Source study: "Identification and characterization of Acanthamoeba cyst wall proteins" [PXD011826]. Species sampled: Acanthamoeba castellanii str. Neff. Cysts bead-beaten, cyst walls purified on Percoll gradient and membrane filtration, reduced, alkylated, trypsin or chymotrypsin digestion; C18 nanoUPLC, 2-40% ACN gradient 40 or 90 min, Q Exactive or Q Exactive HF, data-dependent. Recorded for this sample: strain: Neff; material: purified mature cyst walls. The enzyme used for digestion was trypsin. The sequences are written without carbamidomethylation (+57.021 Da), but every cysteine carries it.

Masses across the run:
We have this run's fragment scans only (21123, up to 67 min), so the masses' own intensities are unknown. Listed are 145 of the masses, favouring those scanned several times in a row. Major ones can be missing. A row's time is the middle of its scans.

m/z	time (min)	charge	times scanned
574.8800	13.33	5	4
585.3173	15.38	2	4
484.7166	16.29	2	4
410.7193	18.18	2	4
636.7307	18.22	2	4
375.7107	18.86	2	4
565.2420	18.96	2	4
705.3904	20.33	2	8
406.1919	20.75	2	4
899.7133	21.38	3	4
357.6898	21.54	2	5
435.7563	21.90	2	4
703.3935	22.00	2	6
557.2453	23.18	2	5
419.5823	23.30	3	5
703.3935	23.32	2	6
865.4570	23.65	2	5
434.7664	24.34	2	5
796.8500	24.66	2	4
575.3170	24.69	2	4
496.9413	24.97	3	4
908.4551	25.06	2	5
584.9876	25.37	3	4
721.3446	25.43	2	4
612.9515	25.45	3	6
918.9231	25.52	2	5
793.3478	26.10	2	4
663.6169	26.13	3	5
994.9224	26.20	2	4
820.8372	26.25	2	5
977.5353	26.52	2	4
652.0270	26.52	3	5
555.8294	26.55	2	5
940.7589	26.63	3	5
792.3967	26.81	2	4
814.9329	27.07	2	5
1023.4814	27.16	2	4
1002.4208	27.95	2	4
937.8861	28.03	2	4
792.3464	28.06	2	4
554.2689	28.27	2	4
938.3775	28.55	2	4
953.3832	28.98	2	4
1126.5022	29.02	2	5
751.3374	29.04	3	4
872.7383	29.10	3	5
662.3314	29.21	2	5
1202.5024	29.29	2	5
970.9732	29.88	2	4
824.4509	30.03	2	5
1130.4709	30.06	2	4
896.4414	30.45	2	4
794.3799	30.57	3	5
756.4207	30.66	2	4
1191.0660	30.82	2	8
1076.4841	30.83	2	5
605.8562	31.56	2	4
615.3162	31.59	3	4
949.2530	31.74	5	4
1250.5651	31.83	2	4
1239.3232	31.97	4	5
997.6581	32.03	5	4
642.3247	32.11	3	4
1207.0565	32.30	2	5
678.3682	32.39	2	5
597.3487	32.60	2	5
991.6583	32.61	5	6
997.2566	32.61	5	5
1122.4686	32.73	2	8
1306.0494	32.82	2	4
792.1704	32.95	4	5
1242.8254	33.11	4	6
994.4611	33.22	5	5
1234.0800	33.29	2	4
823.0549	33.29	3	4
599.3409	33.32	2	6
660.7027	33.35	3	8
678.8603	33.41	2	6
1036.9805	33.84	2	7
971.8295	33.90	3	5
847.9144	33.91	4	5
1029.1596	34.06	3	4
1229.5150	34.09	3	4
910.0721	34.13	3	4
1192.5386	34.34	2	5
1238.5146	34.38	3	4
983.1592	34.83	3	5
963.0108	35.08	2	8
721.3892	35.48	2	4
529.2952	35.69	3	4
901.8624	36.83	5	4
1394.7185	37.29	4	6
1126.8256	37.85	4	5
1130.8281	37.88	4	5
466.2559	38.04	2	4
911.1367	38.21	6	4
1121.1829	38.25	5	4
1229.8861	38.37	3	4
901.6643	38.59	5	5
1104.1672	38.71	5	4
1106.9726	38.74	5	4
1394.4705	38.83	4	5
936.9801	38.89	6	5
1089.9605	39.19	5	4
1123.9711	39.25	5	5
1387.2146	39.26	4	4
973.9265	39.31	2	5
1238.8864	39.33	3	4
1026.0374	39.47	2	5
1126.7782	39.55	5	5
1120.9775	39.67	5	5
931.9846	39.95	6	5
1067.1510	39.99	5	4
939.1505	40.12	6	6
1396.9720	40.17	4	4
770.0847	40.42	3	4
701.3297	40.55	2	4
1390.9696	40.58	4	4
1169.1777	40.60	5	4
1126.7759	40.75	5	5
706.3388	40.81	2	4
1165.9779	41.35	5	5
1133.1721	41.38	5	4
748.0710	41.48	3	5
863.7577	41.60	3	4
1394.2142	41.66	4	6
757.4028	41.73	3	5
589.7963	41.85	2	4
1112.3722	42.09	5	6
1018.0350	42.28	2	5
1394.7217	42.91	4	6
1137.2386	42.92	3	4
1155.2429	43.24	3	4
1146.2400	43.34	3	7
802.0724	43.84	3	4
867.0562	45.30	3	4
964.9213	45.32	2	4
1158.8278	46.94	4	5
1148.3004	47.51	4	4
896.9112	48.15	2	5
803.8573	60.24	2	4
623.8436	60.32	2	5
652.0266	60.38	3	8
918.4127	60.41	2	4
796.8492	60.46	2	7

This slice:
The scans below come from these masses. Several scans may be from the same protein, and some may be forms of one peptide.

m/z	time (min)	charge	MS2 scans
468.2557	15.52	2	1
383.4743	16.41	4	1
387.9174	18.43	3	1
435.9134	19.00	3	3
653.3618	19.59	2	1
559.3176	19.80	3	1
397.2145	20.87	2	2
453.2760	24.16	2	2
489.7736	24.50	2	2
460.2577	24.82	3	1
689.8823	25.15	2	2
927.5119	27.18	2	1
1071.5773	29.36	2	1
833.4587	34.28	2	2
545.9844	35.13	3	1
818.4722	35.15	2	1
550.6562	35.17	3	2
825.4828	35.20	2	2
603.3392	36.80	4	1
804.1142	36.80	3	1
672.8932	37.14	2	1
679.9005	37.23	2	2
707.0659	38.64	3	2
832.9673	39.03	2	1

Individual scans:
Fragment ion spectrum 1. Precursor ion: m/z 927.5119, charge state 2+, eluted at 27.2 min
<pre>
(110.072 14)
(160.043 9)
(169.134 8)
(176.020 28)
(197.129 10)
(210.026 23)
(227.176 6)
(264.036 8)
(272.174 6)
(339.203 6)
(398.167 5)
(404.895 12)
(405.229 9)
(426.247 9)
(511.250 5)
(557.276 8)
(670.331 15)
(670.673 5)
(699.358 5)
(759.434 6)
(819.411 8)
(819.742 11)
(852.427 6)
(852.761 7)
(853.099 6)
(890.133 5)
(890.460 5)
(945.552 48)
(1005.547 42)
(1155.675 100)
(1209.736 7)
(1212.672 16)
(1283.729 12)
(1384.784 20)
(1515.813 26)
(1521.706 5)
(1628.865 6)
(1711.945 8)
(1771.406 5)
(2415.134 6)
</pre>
Peaks accounted for: y11 at 1155.675, y14 at 1515.813, y13 at 1384.784, y12 at 1283.729, PVMTQ internal at 557.276, y16 at 1711.945, b4 at 339.203, y2 at 272.174, y7 at 759.434, b7 at 699.358
Top candidate: AAPVMTQPTVVATTTLPR
Posterior probability: 0.90
Alternatives: none

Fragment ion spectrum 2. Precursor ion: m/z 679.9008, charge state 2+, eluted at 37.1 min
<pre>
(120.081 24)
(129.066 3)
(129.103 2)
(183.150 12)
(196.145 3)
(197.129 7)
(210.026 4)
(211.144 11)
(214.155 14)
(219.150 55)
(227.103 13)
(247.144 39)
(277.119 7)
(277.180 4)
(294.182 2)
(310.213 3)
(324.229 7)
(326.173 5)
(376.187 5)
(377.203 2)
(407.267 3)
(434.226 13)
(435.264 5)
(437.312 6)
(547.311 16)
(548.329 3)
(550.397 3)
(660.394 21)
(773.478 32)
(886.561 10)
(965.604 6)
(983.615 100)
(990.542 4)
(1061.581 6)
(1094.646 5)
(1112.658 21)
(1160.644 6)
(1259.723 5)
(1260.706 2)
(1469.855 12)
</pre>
Peaks accounted for: nothing assigned
Top candidate: no confident match

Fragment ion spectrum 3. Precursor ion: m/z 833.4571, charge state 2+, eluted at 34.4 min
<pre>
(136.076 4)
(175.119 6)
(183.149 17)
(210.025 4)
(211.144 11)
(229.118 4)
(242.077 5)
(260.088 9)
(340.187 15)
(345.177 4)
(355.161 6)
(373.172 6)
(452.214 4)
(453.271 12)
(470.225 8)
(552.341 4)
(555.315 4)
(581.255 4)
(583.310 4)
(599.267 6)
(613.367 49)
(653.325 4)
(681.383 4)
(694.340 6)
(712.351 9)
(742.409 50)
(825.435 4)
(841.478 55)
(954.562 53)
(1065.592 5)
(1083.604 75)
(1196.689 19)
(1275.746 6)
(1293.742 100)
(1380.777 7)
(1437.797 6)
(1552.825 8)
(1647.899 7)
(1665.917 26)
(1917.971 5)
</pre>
Peaks accounted for: y11 at 1293.742, y9 at 1083.604, y7 at 841.478, y8 at 954.562, y6 at 742.409, y5 at 613.367, p at 1665.917, y10 at 1196.689, PI-CO internal at 183.149, PIE internal at 340.187, PIEL internal at 453.271, PI internal at 211.144, b7 at 712.351, N(+0.98)GS internal at 260.088, b5 at 470.225, y14 at 1552.825, y12 at 1380.777, b4-H2O at 355.161, b7-H2O at 694.340, b4 at 373.172, y13 at 1437.797, y1 at 175.119, N(+0.98)GS-H2O internal at 242.077, y9-H2O at 1065.592, PIELV internal at 552.341, a4 at 345.177, b5-H2O at 452.214, b2 at 229.118, a6 at 555.315, b6 at 583.310, PIELVE internal at 681.383, b8 at 825.435
Top candidate: IN(+0.98)GSPIELVEPEVLR
Posterior probability: 0.99
Alternatives: none

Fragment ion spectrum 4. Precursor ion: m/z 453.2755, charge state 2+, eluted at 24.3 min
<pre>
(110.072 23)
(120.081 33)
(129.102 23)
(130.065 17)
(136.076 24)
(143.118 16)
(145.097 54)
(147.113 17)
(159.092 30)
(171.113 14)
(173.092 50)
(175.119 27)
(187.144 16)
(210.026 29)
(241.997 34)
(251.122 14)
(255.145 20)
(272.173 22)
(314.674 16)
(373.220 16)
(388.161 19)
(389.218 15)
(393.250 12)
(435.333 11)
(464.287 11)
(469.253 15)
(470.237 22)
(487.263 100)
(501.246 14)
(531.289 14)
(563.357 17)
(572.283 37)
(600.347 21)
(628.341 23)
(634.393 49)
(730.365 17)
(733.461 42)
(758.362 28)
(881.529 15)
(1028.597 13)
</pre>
Peaks accounted for: a2 at 145.097, b2 at 173.092, y6 at 634.393, y7 at 733.461, F immonium at 120.081, y1-H2O at 129.102, y1 at 147.113, y5 at 563.357, AVAF internal at 389.218, y3 at 393.250, y4 at 464.287
Top candidate: TAVAVAFVK
Posterior probability: 0.99
Alternatives: none
Further peaks fit a co-eluting peptide: YSHLAWINTPR (3+), giving y1 at 175.119, y2 at 272.173, y3 at 373.220, b3 at 388.161, y4 at 487.263, b4 at 501.246, b5 at 572.283, y5 at 600.347, b6 at 758.362

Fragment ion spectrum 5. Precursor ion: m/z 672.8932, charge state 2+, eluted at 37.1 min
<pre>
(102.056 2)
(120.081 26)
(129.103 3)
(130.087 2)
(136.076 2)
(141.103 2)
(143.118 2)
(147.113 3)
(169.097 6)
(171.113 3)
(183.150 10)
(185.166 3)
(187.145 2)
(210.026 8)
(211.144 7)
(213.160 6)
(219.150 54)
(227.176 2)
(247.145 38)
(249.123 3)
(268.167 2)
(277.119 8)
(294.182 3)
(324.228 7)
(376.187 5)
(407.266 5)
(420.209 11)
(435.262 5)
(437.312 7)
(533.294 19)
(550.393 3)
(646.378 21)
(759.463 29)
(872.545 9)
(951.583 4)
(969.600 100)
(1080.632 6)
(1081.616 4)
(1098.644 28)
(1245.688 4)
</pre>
Peaks accounted for: y9 at 969.600, a2 at 219.150, b2 at 247.145, y7 at 759.463, y10 at 1098.644, F immonium at 120.081, y6 at 646.378, y5 at 533.294, y4 at 420.209, PI-CO internal at 183.150, y8 at 872.545, FE internal at 277.119, PI internal at 211.144, PILL internal at 437.312, PIL internal at 324.228, y10-H2O at 1080.632, b3 at 376.187, y9-H2O at 951.583, y10-NH3 at 1081.616, y1-H2O at 129.103, FE-CO internal at 249.123, PILLL internal at 550.393, y1 at 147.113, LG internal at 171.113, E immonium at 102.056, IL internal at 227.176, LG-CO internal at 143.118, y1-NH3 at 130.087
Top candidate: VFEPILLLGTDK
Posterior probability: 0.99
Alternatives: none

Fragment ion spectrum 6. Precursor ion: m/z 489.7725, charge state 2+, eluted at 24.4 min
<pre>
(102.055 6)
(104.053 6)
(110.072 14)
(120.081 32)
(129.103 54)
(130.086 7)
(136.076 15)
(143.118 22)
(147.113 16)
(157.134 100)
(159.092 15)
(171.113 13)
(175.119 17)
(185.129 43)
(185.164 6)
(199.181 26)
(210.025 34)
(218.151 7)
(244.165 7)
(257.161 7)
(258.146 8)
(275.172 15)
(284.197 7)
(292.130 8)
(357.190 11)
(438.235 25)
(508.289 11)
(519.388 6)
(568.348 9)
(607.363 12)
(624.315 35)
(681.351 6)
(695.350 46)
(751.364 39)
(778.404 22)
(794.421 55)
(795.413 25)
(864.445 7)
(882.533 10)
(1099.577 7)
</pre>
Peaks accounted for: a2 at 157.134, y6 at 794.421, y1-H2O at 129.103, y5 at 695.350, b2 at 185.129, y4 at 624.315, y3 at 438.235, VA-CO internal at 143.118, y1 at 147.113, Y immonium at 136.076, W immonium at 159.092, y2 at 275.172, VA internal at 171.113, VAW internal at 357.190, y2-NH3 at 258.146, YQ internal at 292.130, y2-H2O at 257.161, b3 at 284.197, y1-NH3 at 130.086
Top candidate: AIVAWYQK
Posterior probability: 0.99
Alternatives: none

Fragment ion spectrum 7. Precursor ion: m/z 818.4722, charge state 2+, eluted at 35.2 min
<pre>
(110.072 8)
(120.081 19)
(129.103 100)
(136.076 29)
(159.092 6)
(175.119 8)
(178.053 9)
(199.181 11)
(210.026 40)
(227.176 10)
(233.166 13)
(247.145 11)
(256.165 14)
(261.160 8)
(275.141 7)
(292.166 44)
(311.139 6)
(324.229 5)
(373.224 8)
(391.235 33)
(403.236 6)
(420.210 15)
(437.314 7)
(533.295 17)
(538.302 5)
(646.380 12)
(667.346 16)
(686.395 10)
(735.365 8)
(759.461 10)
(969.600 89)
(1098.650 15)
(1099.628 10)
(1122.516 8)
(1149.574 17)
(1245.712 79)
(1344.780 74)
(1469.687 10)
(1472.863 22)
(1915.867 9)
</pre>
Relative to scan 5, this peptide measures about 291.16 Da heavier. Shared peaks include that scan's y4, y5, y6, y7, y9 and y10. Moved by the same mass: scan 5's b2 to 538.302 (b4 here), b3 to 667.346 (b5 here).
Peaks accounted for: y1-H2O at 129.103, y9 at 969.600, y11 at 1245.712, y12 at 1344.780, b2 at 292.166, b3 at 391.235, Y immonium at 136.076, y13 at 1472.863, F immonium at 120.081, y5 at 533.295, b5 at 667.346, y10 at 1098.650, y4 at 420.210, y6 at 646.380, VF internal at 247.145, IL-CO internal at 199.181, IL internal at 227.176, y7 at 759.461, b3-H2O at 373.224, b2-NH3 at 275.141, PILL internal at 437.314, PIL internal at 324.229, b4 at 538.302
Top candidate: YKVFEPILLLGTDK
Posterior probability: 0.99
Alternatives: none

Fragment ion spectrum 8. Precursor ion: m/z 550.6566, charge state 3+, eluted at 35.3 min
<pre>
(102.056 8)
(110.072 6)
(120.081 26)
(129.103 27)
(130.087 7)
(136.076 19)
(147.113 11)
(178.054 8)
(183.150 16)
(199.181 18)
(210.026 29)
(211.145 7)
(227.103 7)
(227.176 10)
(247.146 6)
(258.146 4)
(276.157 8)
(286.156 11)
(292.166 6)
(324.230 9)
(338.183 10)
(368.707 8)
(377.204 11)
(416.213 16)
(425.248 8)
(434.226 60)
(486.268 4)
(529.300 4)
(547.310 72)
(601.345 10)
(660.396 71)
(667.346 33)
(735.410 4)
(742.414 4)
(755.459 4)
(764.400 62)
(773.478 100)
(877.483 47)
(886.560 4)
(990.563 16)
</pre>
Peaks accounted for: nothing assigned
Top candidate: no confident match

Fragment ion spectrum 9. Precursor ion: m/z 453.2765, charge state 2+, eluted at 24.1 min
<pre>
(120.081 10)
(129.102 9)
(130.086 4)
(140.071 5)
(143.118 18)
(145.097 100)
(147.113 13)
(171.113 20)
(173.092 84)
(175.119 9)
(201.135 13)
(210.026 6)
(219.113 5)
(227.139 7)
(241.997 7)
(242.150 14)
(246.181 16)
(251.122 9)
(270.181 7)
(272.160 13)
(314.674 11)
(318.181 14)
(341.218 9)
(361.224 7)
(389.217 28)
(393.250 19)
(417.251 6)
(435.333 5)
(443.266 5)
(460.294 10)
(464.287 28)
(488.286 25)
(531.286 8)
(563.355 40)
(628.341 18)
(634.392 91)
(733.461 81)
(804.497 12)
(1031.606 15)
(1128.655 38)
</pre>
Same precursor as scan 4 and at about the same time. Shared peaks include scan 4's b2, y1, y3, y4, y5, y6 and y7.
Peaks accounted for: a2 at 145.097, y6 at 634.392, b2 at 173.092, y7 at 733.461, y5 at 563.355, y4 at 464.287, AVAF internal at 389.217, AV internal at 171.113, y3 at 393.250, AV-CO internal at 143.118, y2 at 246.181, AVA internal at 242.150, VAF internal at 318.181, b3 at 272.160, y1 at 147.113, y8 at 804.497, F immonium at 120.081, AVAV internal at 341.218, y1-H2O at 129.102, VAV internal at 270.181, VAFV internal at 417.251, AF internal at 219.113, y1-NH3 at 130.086
Top candidate: TAVAVAFVK
Posterior probability: 0.99
Alternatives: none

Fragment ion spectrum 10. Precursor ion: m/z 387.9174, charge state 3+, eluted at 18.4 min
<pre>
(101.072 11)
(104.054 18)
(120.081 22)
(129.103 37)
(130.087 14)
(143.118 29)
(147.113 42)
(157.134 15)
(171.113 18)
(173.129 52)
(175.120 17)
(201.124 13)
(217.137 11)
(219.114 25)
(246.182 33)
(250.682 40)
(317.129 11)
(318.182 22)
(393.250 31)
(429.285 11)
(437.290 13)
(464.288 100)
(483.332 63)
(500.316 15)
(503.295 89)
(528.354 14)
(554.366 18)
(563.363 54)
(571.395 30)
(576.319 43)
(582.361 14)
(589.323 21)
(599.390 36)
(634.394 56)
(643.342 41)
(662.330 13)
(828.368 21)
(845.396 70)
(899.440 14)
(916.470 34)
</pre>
Compared with scan 9, this peptide measures about 256.19 Da heavier. The peaks in common include that scan's y1, y2, y3, y4 and y6. Shifted by that mass: that scan's b2 to 429.285 (b4 here), b3 to 528.354 (b5 here).
Peaks accounted for: y4 at 464.288, y6 at 634.394, y1 at 147.113, b2++ at 129.103, b6 at 599.390, y2 at 246.182, y3 at 393.250, a6 at 571.395, F immonium at 120.081, VAF internal at 318.182, b3-NH3++ at 171.113, y1-NH3 at 130.087, b6-NH3 at 582.361, b5 at 528.354, b4 at 429.285
Top candidate: KKTAVAVAFVK
Posterior probability: 0.99
Alternatives: none

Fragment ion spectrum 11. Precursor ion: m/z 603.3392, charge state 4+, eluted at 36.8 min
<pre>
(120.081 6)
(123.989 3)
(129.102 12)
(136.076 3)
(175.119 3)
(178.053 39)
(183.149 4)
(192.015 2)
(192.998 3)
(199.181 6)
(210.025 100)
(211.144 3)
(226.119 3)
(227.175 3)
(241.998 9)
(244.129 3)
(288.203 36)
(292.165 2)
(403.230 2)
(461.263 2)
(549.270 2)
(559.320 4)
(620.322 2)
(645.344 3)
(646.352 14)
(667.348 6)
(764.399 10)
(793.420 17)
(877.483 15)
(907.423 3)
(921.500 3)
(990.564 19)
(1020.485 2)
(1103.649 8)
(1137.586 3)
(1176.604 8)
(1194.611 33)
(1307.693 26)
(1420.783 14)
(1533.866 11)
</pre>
Compared with scan 7, this peptide measures about 774.40 Da heavier. Shared peaks include that scan's b2 and b5. Moved by the same mass: that scan's y4 to 1194.611 (y11 here), y5 to 1307.693 (y12 here), y6 to 1420.783 (y13 here), y7 to 1533.866 (y14 here).
Peaks accounted for: y2 at 288.203, y11 at 1194.611, y12 at 1307.693, b8 at 990.564, y7 at 793.420, b7 at 877.483, y13 at 1420.783, y6 at 646.352, y14 at 1533.866, b6 at 764.399, y11-H2O at 1176.604, b9 at 1103.649, IL-CO internal at 199.181, F immonium at 120.081, b5 at 667.348, y5 at 559.320, PI-CO internal at 183.149, IL internal at 227.175, y10 at 1137.586, y1 at 175.119, Y immonium at 136.076, DK internal at 244.129, PI internal at 211.144, y12-H2O++ at 645.344, y3 at 403.230, b2 at 292.165, y8++ at 461.263
Top candidate: YKVFEPILLLGTDKFSGVDIR
Posterior probability: 0.99
Alternatives: none

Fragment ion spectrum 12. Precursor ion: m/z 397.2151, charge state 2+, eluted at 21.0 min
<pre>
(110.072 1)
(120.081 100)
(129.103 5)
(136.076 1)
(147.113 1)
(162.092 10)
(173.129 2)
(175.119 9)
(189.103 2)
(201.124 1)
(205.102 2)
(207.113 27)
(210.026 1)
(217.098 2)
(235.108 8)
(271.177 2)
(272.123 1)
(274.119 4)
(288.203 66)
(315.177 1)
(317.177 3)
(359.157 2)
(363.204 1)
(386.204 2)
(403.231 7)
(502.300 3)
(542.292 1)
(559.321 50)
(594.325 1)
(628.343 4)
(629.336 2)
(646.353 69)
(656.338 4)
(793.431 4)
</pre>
Against scan 11, the neutral mass is about 1616.91 Da lighter. Shared peaks include scan 11's y1, y2, y3, y5 and y6.
Peaks accounted for: F immonium at 120.081, y6 at 646.353, y2 at 288.203, y5 at 559.321, a2 at 207.113, y1 at 175.119, b2 at 235.108, y3 at 403.231, b3-H2O at 274.119, y6-H2O at 628.343, y4 at 502.300, y2-NH3 at 271.177, SGVD internal at 359.157, y3-NH3 at 386.204, b2-H2O at 217.098, GVD internal at 272.123, y5-NH3 at 542.292
Top candidate: FSGVDIR
Posterior probability: 0.99
Alternatives: none

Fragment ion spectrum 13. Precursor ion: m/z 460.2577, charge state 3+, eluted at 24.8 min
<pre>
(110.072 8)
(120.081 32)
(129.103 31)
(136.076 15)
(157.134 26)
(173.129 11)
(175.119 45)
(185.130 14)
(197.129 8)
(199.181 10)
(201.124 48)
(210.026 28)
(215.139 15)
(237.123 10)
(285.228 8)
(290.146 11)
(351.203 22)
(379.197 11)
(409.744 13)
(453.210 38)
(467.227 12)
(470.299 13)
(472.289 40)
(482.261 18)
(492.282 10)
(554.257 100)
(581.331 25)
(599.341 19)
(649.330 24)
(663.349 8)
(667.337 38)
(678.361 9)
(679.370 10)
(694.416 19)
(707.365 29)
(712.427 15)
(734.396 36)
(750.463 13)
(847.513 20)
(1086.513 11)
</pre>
Peaks accounted for: y4 at 554.257, y1 at 175.119, y5 at 667.337, y3 at 453.210, b5-H2O at 581.331, y5-H2O at 649.330, b5 at 599.341, b6-H2O at 694.416, b4-H2O at 482.261, Y immonium at 136.076, a2 at 215.139, b6 at 712.427, IKEV internal at 470.299, y2 at 290.146
Top candidate: EIKEVLLTYDR
Posterior probability: 0.99
Alternatives: none

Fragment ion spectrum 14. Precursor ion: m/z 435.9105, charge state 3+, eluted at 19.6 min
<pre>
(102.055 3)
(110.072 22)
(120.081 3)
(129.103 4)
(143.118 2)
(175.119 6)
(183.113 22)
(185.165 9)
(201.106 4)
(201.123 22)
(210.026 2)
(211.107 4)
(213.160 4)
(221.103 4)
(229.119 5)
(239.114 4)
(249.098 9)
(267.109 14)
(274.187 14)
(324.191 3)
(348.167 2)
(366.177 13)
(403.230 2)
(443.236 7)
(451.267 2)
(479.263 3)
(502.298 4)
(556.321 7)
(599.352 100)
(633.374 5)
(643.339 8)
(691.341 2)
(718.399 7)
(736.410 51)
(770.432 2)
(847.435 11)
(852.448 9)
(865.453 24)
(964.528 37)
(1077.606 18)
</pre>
Peaks accounted for: y5 at 599.352, y6 at 736.410, y8 at 964.528, y7 at 865.453, H immonium at 110.072, a2 at 201.123, y9 at 1077.606, y2 at 274.187, EH internal at 267.109, VEH internal at 366.177, y7-H2O at 847.435, EH-H2O internal at 249.098, VI-CO internal at 185.165, y6-H2O at 718.399, y1 at 175.119, b2 at 229.119, y4 at 502.298, VI internal at 213.160, EH-CO internal at 239.114, b2-H2O at 211.107, a1 at 102.055, IVEH internal at 479.263, b3-H2O at 324.191, y3 at 403.230, VEH-H2O internal at 348.167
Top candidate: EVIVEHPVEVR
Posterior probability: 0.70
Alternatives: EVLVEHPVEVR (0.25)
Leucine and isoleucine cannot be told apart here.

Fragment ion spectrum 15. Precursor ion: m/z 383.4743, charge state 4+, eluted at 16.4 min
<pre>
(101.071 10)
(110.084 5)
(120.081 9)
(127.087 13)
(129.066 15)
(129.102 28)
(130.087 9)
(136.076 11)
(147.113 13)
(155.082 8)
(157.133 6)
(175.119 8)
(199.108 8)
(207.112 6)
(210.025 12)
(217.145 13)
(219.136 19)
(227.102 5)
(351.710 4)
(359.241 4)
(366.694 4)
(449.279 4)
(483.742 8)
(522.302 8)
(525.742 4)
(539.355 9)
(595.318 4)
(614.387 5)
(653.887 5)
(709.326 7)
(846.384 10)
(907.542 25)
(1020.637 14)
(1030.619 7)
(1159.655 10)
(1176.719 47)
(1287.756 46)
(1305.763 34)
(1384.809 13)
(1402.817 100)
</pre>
Peaks accounted for: y12 at 1402.817, y10 at 1176.719, y11-H2O at 1287.756, y11 at 1305.763, y1-H2O at 129.102, y7 at 907.542, b2 at 129.066, y8 at 1020.637, y12-H2O at 1384.809, y1 at 147.113, GP-CO internal at 127.087, a2 at 101.071, y1-NH3 at 130.087, GP internal at 155.082, PE-CO internal at 199.108, PE internal at 227.102, y5 at 614.387
Top candidate: AGPEGVIHRPKLEK
Posterior probability: 0.99
Alternatives: none

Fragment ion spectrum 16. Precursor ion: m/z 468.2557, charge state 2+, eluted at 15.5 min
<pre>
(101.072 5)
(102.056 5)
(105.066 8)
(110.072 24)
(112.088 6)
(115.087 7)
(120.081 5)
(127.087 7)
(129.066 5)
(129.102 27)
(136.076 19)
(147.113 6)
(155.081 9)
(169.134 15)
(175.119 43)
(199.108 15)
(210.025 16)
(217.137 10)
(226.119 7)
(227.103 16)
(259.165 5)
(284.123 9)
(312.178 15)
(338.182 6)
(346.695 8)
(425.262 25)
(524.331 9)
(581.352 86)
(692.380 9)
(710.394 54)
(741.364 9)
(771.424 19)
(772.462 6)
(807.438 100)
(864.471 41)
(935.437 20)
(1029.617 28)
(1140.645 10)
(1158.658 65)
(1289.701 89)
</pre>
Compared with scan 15, the neutral mass is about 595.37 Da lighter. Recurring here: that scan's b2. Moved by the same mass: that scan's y7 to 312.178 (y2 here), y8 to 425.262 (y3 here), y10 to 581.352 (y5 here), y11 to 710.394 (y6 here).
Peaks accounted for: y5 at 581.352, y6 at 710.394, y1 at 175.119, y8 at 864.471, y3 at 425.262, H immonium at 110.072, PE internal at 227.103, y2 at 312.178, PE-CO internal at 199.108, GP internal at 155.081, y4 at 524.331, GPE internal at 284.123, y6-H2O at 692.380, y6-H2O++ at 346.695, GP-CO internal at 127.087, b3 at 226.119, R-NH3 immonium at 112.088, a2 at 101.072, b2 at 129.066, E immonium at 102.056
Top candidate: AGPEGVIHR
Posterior probability: 0.70
Alternatives: AGPEGVLHR (0.25)
Leucine and isoleucine cannot be told apart here.

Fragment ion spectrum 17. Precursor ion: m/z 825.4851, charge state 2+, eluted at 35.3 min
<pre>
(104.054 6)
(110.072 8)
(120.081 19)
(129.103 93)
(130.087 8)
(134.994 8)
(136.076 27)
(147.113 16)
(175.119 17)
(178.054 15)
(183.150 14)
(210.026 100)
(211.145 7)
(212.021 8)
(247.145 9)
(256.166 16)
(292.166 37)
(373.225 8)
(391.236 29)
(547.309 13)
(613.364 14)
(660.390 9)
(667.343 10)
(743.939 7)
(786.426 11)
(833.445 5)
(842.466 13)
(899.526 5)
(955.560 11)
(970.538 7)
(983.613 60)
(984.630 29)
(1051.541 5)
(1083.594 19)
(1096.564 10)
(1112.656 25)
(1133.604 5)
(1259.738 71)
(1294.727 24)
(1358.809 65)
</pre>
Peaks accounted for: nothing assigned
Top candidate: none found

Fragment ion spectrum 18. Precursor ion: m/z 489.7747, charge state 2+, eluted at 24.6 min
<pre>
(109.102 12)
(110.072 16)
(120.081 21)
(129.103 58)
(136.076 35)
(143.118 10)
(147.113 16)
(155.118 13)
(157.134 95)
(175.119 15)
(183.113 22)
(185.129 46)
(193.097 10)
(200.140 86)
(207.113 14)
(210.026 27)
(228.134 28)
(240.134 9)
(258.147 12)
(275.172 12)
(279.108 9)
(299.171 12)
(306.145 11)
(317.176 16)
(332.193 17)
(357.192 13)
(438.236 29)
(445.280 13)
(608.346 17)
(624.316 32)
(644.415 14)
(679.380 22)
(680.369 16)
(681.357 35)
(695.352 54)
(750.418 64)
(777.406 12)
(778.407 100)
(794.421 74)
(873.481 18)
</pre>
The same precursor as scan 6 and at about the same time. Recurring here: scan 6's b2, y1, y2, y3, y4, y5 and y6.
Peaks accounted for: a2 at 157.134, y6 at 794.421, y1-H2O at 129.103, y5 at 695.352, b2 at 185.129, Y immonium at 136.076, y4 at 624.316, y3 at 438.236, y1 at 147.113, VAW internal at 357.192, y2 at 275.172, y2-NH3 at 258.147
Top candidate: AIVAWYQK
Posterior probability: 0.99
Alternatives: none

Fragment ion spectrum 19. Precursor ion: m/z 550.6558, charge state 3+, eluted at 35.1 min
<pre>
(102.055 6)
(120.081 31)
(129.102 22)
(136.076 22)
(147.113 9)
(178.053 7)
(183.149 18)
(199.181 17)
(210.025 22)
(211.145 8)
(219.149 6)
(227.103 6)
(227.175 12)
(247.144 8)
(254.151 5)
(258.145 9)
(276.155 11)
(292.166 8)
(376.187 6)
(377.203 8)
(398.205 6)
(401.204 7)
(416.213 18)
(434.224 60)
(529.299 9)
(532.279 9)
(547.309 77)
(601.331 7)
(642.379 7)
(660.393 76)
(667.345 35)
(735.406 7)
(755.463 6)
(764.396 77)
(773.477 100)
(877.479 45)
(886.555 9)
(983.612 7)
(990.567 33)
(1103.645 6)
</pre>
Peaks accounted for: nothing assigned
Top candidate: no confident match

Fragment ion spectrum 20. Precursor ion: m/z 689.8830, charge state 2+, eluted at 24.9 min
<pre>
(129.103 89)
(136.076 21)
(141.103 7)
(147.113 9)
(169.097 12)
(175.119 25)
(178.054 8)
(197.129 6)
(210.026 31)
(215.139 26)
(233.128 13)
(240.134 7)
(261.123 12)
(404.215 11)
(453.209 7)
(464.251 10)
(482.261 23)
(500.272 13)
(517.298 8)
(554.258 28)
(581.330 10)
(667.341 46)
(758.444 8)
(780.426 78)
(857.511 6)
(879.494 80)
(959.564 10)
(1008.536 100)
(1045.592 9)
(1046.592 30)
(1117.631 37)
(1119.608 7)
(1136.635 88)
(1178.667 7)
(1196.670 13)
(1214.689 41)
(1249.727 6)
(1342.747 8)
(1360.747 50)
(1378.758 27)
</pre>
Same neutral mass as scan 13, in a different charge state and at about the same time. Recurring here: that scan's y1, y3, y4 and y5.
Peaks accounted for: y8 at 1008.536, y9 at 1136.635, y7 at 879.494, y6 at 780.426, y5 at 667.341, y4 at 554.258, p at 1378.758, a2 at 215.139, y1 at 175.119, b4-H2O at 482.261, Y immonium at 136.076, b4 at 500.272, b5-H2O at 581.330, y9-NH3 at 1119.608, y3 at 453.209, y10 at 1249.727
Top candidate: EIKEVLLTYDR
Posterior probability: 0.99
Alternatives: none

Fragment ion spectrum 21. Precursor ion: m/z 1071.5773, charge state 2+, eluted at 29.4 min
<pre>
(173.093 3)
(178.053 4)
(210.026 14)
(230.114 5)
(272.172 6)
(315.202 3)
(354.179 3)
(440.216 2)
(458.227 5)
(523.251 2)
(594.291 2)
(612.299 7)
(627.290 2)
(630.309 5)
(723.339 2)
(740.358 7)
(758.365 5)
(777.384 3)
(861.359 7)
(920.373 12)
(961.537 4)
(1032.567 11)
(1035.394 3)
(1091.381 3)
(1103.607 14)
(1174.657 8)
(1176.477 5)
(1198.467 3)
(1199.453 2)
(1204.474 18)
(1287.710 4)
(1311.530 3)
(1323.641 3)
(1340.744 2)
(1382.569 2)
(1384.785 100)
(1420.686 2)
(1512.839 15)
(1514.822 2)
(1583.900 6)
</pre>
Peaks accounted for: y14 at 1384.785, y15 at 1512.839, y11 at 1103.607, y10 at 1032.567, y12 at 1174.657, b8-H2O at 740.358, b7-H2O at 612.299, y16 at 1583.900, y2 at 272.172, b8 at 758.365, b5 at 458.227, b7 at 630.309, b3 at 230.114, y9 at 961.537, y13 at 1287.710, b2 at 173.093, b5-H2O at 440.216
Top candidate: TAGLDTAQPLAAATTATTTLPR
Posterior probability: 0.99
Alternatives: none

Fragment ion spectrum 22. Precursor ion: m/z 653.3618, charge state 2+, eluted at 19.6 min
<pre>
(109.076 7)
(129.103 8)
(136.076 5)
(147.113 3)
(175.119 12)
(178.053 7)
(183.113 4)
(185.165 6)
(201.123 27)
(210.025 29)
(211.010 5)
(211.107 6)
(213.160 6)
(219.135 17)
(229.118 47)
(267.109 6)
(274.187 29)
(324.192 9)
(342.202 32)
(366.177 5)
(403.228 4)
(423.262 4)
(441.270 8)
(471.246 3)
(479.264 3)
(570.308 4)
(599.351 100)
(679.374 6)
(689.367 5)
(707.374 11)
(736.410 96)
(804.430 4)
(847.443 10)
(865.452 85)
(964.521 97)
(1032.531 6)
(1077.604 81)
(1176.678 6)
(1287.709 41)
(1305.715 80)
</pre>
Peaks accounted for: y5 at 599.351, y8 at 964.521, y6 at 736.410, y7 at 865.452, y9 at 1077.604, p at 1305.715, b2 at 229.118, b3 at 342.202, y2 at 274.187, a2 at 201.123, y1 at 175.119, b6 at 707.374, y7-H2O at 847.443, b3-H2O at 324.192, b4 at 441.270, VI-CO internal at 185.165, EH internal at 267.109, b2-H2O at 211.107, y10 at 1176.678, b9 at 1032.531, a6 at 679.374, VI internal at 213.160, VEH internal at 366.177, b6-H2O at 689.367, b5 at 570.308, b4-H2O at 423.262, y3 at 403.228, b7 at 804.430, IVEH internal at 479.264
Top candidate: EVIVEHPVEVR
Posterior probability: 0.70
Alternatives: EVLVEHPVEVR (0.25)
Leucine and isoleucine cannot be told apart here.

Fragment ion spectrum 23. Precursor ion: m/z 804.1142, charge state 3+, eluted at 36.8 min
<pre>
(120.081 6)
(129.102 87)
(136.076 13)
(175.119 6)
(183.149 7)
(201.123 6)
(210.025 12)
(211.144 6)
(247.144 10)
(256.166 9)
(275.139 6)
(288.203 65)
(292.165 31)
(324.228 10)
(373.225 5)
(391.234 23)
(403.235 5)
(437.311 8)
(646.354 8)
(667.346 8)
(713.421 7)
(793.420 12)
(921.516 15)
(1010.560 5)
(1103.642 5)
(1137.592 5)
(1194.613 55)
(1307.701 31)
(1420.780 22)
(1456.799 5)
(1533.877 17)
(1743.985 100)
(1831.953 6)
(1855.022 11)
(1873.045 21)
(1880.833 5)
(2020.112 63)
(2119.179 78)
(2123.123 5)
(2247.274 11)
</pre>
Same neutral mass as scan 11, at another charge and at about the same time. Shared peaks include scan 11's y3, y6, y7, y10, y11, y12, y13 and y14.
Peaks accounted for: y19 at 2119.179, y2 at 288.203, y18 at 2020.112, y11 at 1194.613, y12 at 1307.701, b2 at 292.165, b3 at 391.234, y13 at 1420.780, y17 at 1873.045, y14 at 1533.877, y8 at 921.516, Y immonium at 136.076, y7 at 793.420, y20 at 2247.274, y17-H2O at 1855.022, VF internal at 247.144, PIL internal at 324.228, y6 at 646.354, b5 at 667.346, PILL internal at 437.311, PI-CO internal at 183.149, PI internal at 211.144, y1 at 175.119, b2-NH3 at 275.139, F immonium at 120.081, y3 at 403.235, b9 at 1103.642, b3-H2O at 373.225, y18++ at 1010.560, y10 at 1137.592
Top candidate: YKVFEPILLLGTDKFSGVDIR
Posterior probability: 0.99
Alternatives: none

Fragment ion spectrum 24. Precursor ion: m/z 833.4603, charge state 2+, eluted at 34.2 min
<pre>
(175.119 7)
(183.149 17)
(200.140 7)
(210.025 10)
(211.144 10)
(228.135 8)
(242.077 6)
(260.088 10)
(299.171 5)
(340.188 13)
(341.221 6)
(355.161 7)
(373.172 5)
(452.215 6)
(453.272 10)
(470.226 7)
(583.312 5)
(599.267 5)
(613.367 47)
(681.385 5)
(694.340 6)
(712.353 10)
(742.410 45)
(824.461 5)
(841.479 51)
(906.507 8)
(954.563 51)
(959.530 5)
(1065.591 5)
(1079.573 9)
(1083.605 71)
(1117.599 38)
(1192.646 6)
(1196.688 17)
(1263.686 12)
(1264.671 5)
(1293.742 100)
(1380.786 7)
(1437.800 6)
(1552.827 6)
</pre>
The same precursor as scan 3 and at about the same time. Shared peaks include that scan's y7, y8, y9, y10, y11, y12, y13 and y14.
Peaks accounted for: y11 at 1293.742, y9 at 1083.605, y7 at 841.479, y8 at 954.563, y5 at 613.367, y6 at 742.410, y10 at 1196.688, PI-CO internal at 183.149, PIE internal at 340.188, PIEL internal at 453.272, b7 at 712.353, PI internal at 211.144, N(+0.98)GS internal at 260.088, b5 at 470.226, y12 at 1380.786, b4-H2O at 355.161, y1 at 175.119, b7-H2O at 694.340, y14 at 1552.827, b5-H2O at 452.215, N(+0.98)GS-H2O internal at 242.077, y13 at 1437.800, b4 at 373.172, y9-H2O at 1065.591, b6 at 583.312, PIELVE internal at 681.385
Top candidate: IN(+0.98)GSPIELVEPEVLR
Posterior probability: 0.98
Alternatives: none

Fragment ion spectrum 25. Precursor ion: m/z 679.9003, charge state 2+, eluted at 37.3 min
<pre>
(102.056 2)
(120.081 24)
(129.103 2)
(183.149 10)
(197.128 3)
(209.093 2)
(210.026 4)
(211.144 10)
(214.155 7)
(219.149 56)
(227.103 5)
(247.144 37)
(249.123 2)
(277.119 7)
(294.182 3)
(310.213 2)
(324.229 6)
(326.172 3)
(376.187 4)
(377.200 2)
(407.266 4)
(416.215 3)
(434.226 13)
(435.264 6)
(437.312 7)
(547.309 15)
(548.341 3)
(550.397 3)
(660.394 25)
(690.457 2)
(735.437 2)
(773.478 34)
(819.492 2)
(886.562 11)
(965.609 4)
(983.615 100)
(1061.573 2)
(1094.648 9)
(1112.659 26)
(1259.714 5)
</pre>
Peaks accounted for: nothing assigned
Top candidate: unidentified

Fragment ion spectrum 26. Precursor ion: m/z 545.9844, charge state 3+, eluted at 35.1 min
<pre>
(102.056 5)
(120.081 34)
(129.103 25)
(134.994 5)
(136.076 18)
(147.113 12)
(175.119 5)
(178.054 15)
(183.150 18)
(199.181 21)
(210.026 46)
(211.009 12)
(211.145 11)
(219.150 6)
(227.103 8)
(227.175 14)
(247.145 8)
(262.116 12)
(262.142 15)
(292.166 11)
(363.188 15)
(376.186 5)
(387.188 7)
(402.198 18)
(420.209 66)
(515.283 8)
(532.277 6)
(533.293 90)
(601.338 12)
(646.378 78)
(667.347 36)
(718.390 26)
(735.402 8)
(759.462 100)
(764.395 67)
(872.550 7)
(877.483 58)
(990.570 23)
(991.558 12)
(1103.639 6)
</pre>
The same neutral mass as scan 7, at another charge and at about the same time. Shared peaks include that scan's b2, b5, y4, y5, y6 and y7.
Peaks accounted for: y7 at 759.462, y5 at 533.293, y6 at 646.378, b6 at 764.395, y4 at 420.209, b7 at 877.483, b5 at 667.347, F immonium at 120.081, y1-H2O at 129.103, b8 at 990.570, IL-CO internal at 199.181, Y immonium at 136.076, PI-CO internal at 183.150, y4-H2O at 402.198, y2 at 262.142, y3 at 363.188, IL internal at 227.175, y1 at 147.113, b2 at 292.166, PI internal at 211.145, y5-H2O at 515.283, VF internal at 247.145, EP internal at 227.103, y8 at 872.550, LGTD internal at 387.188, VF-CO internal at 219.150, VFE internal at 376.186, E immonium at 102.056
Top candidate: YKVFEPILLLGTDK
Posterior probability: 0.99
Alternatives: none

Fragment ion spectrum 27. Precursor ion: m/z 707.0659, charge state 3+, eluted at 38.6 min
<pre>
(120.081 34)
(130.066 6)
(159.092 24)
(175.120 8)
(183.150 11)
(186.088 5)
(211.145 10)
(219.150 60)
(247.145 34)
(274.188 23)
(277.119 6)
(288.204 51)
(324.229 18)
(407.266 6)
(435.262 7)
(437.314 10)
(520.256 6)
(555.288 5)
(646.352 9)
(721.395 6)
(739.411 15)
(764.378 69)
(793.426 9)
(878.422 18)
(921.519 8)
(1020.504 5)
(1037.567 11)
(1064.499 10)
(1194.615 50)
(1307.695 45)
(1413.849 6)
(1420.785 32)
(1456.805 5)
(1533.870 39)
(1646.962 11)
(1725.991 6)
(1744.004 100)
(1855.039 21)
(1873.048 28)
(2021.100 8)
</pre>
Against scan 23, this peptide measures about 291.14 Da lighter. Recurring here: scan 23's y6, y7, y8, y11, y12, y13, y14 and y17.
Peaks accounted for: y16 at 1744.004, a2 at 219.150, y2 at 288.204, y11 at 1194.615, y12 at 1307.695, y14 at 1533.870, F immonium at 120.081, b2 at 247.145, y13 at 1420.785, y17 at 1873.048, y17-H2O at 1855.039, PIL internal at 324.229, PI-CO internal at 183.150, y15 at 1646.962, PI internal at 211.145, PILL internal at 437.314, y6 at 646.352, y7 at 793.426, y1 at 175.120, y8 at 921.519, FE internal at 277.119, y16-H2O at 1725.991, b13-NH3 at 1456.805
Top candidate: VFEPILLLGTDKFSGVDIR
Posterior probability: 0.99
Alternatives: none

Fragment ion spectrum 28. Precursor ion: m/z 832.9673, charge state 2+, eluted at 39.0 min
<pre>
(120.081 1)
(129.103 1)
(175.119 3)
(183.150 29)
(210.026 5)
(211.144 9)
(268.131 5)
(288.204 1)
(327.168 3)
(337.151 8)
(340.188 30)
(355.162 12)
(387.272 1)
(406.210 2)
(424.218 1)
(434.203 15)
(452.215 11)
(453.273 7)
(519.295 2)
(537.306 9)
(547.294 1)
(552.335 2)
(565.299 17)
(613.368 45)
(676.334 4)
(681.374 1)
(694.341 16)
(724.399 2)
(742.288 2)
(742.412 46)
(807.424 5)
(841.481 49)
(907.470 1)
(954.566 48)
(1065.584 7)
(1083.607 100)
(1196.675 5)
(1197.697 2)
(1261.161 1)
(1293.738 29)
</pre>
Relative to scan 3, the neutral mass is about 0.98 Da lighter. The peaks in common include that scan's y1, y5, y6, y7, y8, y9 and y11.
Peaks accounted for: y9 at 1083.607, y7 at 841.481, y8 at 954.566, y6 at 742.412, y5 at 613.368, PIE internal at 340.188, PI-CO internal at 183.150, y11 at 1293.738, b6-NH3 at 565.299, b7-NH3 at 694.341, b4-NH3 at 355.162, b5-NH3 at 452.215, PI internal at 211.144, PIEL internal at 453.273, b8-NH3 at 807.424, b3-NH3 at 268.131, y1 at 175.119, y6-H2O at 724.399, y3 at 387.272, y2 at 288.204
Top candidate: INGSPIELVEPEVLR
Posterior probability: 0.98
Alternatives: none

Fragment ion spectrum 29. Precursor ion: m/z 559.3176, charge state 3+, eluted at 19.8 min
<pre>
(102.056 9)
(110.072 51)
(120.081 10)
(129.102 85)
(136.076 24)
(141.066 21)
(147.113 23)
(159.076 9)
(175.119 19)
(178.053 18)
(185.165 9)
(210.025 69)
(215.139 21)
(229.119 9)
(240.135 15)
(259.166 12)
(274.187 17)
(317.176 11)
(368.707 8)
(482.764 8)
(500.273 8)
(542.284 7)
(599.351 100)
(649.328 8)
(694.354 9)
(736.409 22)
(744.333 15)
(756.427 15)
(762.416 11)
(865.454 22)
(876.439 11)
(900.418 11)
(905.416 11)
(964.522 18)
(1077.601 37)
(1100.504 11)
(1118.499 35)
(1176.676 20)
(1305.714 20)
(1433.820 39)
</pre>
Peaks accounted for: H immonium at 110.072, y12 at 1433.820, b9 at 1077.601, y6 at 736.409, y7 at 865.454, a2 at 215.139, y11 at 1305.714, y10 at 1176.676, y1 at 175.119, y8 at 964.522, y2 at 274.187, EV internal at 229.119, E immonium at 102.056, y6++ at 368.707, y8++ at 482.764, b4 at 500.273
Top candidate: LEKEVIVEHPVEVR
Posterior probability: 0.70
Alternatives: LEKEVLVEHPVEVR (0.25)
Leucine and isoleucine cannot be told apart here.

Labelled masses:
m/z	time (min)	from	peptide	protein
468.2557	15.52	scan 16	AGPEGVIHR (I or L uncertain)	Uncharacterized protein (L8HLH1)
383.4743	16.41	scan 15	AGPEGVIHRPKLEK	Uncharacterized protein (L8HLH1)
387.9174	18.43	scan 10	KKTAVAVAFVK	Ribosomal protein S9, putative (L8H2M8)
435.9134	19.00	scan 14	EVIVEHPVEVR (I or L uncertain)	Uncharacterized protein (L8HLH1)
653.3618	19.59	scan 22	EVIVEHPVEVR (I or L uncertain)	Uncharacterized protein (L8HLH1)
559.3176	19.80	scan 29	LEKEVIVEHPVEVR (I or L uncertain)	Uncharacterized protein (L8HLH1)
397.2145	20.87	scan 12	FSGVDIR	Ribosomal protein S9, putative (L8H2M8)
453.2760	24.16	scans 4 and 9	TAVAVAFVK	Ribosomal protein S9, putative (L8H2M8)
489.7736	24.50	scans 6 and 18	AIVAWYQK	Ribosomal protein S9, putative (L8H2M8)
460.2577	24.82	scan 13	EIKEVLLTYDR	Ribosomal protein S9, putative (L8H2M8)
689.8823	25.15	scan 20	EIKEVLLTYDR	Ribosomal protein S9, putative (L8H2M8)
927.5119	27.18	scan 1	AAPVMTQPTVVATTTLPR	Uncharacterized protein (L8HLH1)
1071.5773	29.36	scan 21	TAGLDTAQPLAAATTATTTLPR	Uncharacterized protein (L8HLH1)
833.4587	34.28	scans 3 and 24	IN(+0.98)GSPIELVEPEVLR	Ribosomal protein S9, putative (L8H2M8)
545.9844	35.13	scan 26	YKVFEPILLLGTDK	Ribosomal protein S9, putative (L8H2M8)
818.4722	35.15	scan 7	YKVFEPILLLGTDK	Ribosomal protein S9, putative (L8H2M8)
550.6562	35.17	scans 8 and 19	not assigned	-
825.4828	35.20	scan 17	not assigned	-
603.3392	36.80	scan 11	YKVFEPILLLGTDKFSGVDIR	Ribosomal protein S9, putative (L8H2M8)
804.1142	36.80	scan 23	YKVFEPILLLGTDKFSGVDIR	Ribosomal protein S9, putative (L8H2M8)
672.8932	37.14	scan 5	VFEPILLLGTDK	Ribosomal protein S9, putative (L8H2M8)
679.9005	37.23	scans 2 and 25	not assigned	-
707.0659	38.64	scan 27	VFEPILLLGTDKFSGVDIR	Ribosomal protein S9, putative (L8H2M8)
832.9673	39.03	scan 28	INGSPIELVEPEVLR	Ribosomal protein S9, putative (L8H2M8)

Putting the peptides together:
- Scans 1, 14, 15, 16, 21, 22 and 29: 6 peptides of Uncharacterized protein (ACA1_296050, L8HLH1). These scans cover residues 298-322 and 377-416 of its 508 residues.
- Scans 3, 4, 5, 6, 7, 9, 10, 11, 12, 13, 18, 20, 23, 24, 26, 27 and 28: 10 peptides of Ribosomal protein S9, putative (ACA1_268880, L8H2M8). These scans cover residues 20-30, 38-73, 95-102 and 111-121 of its 150 residues.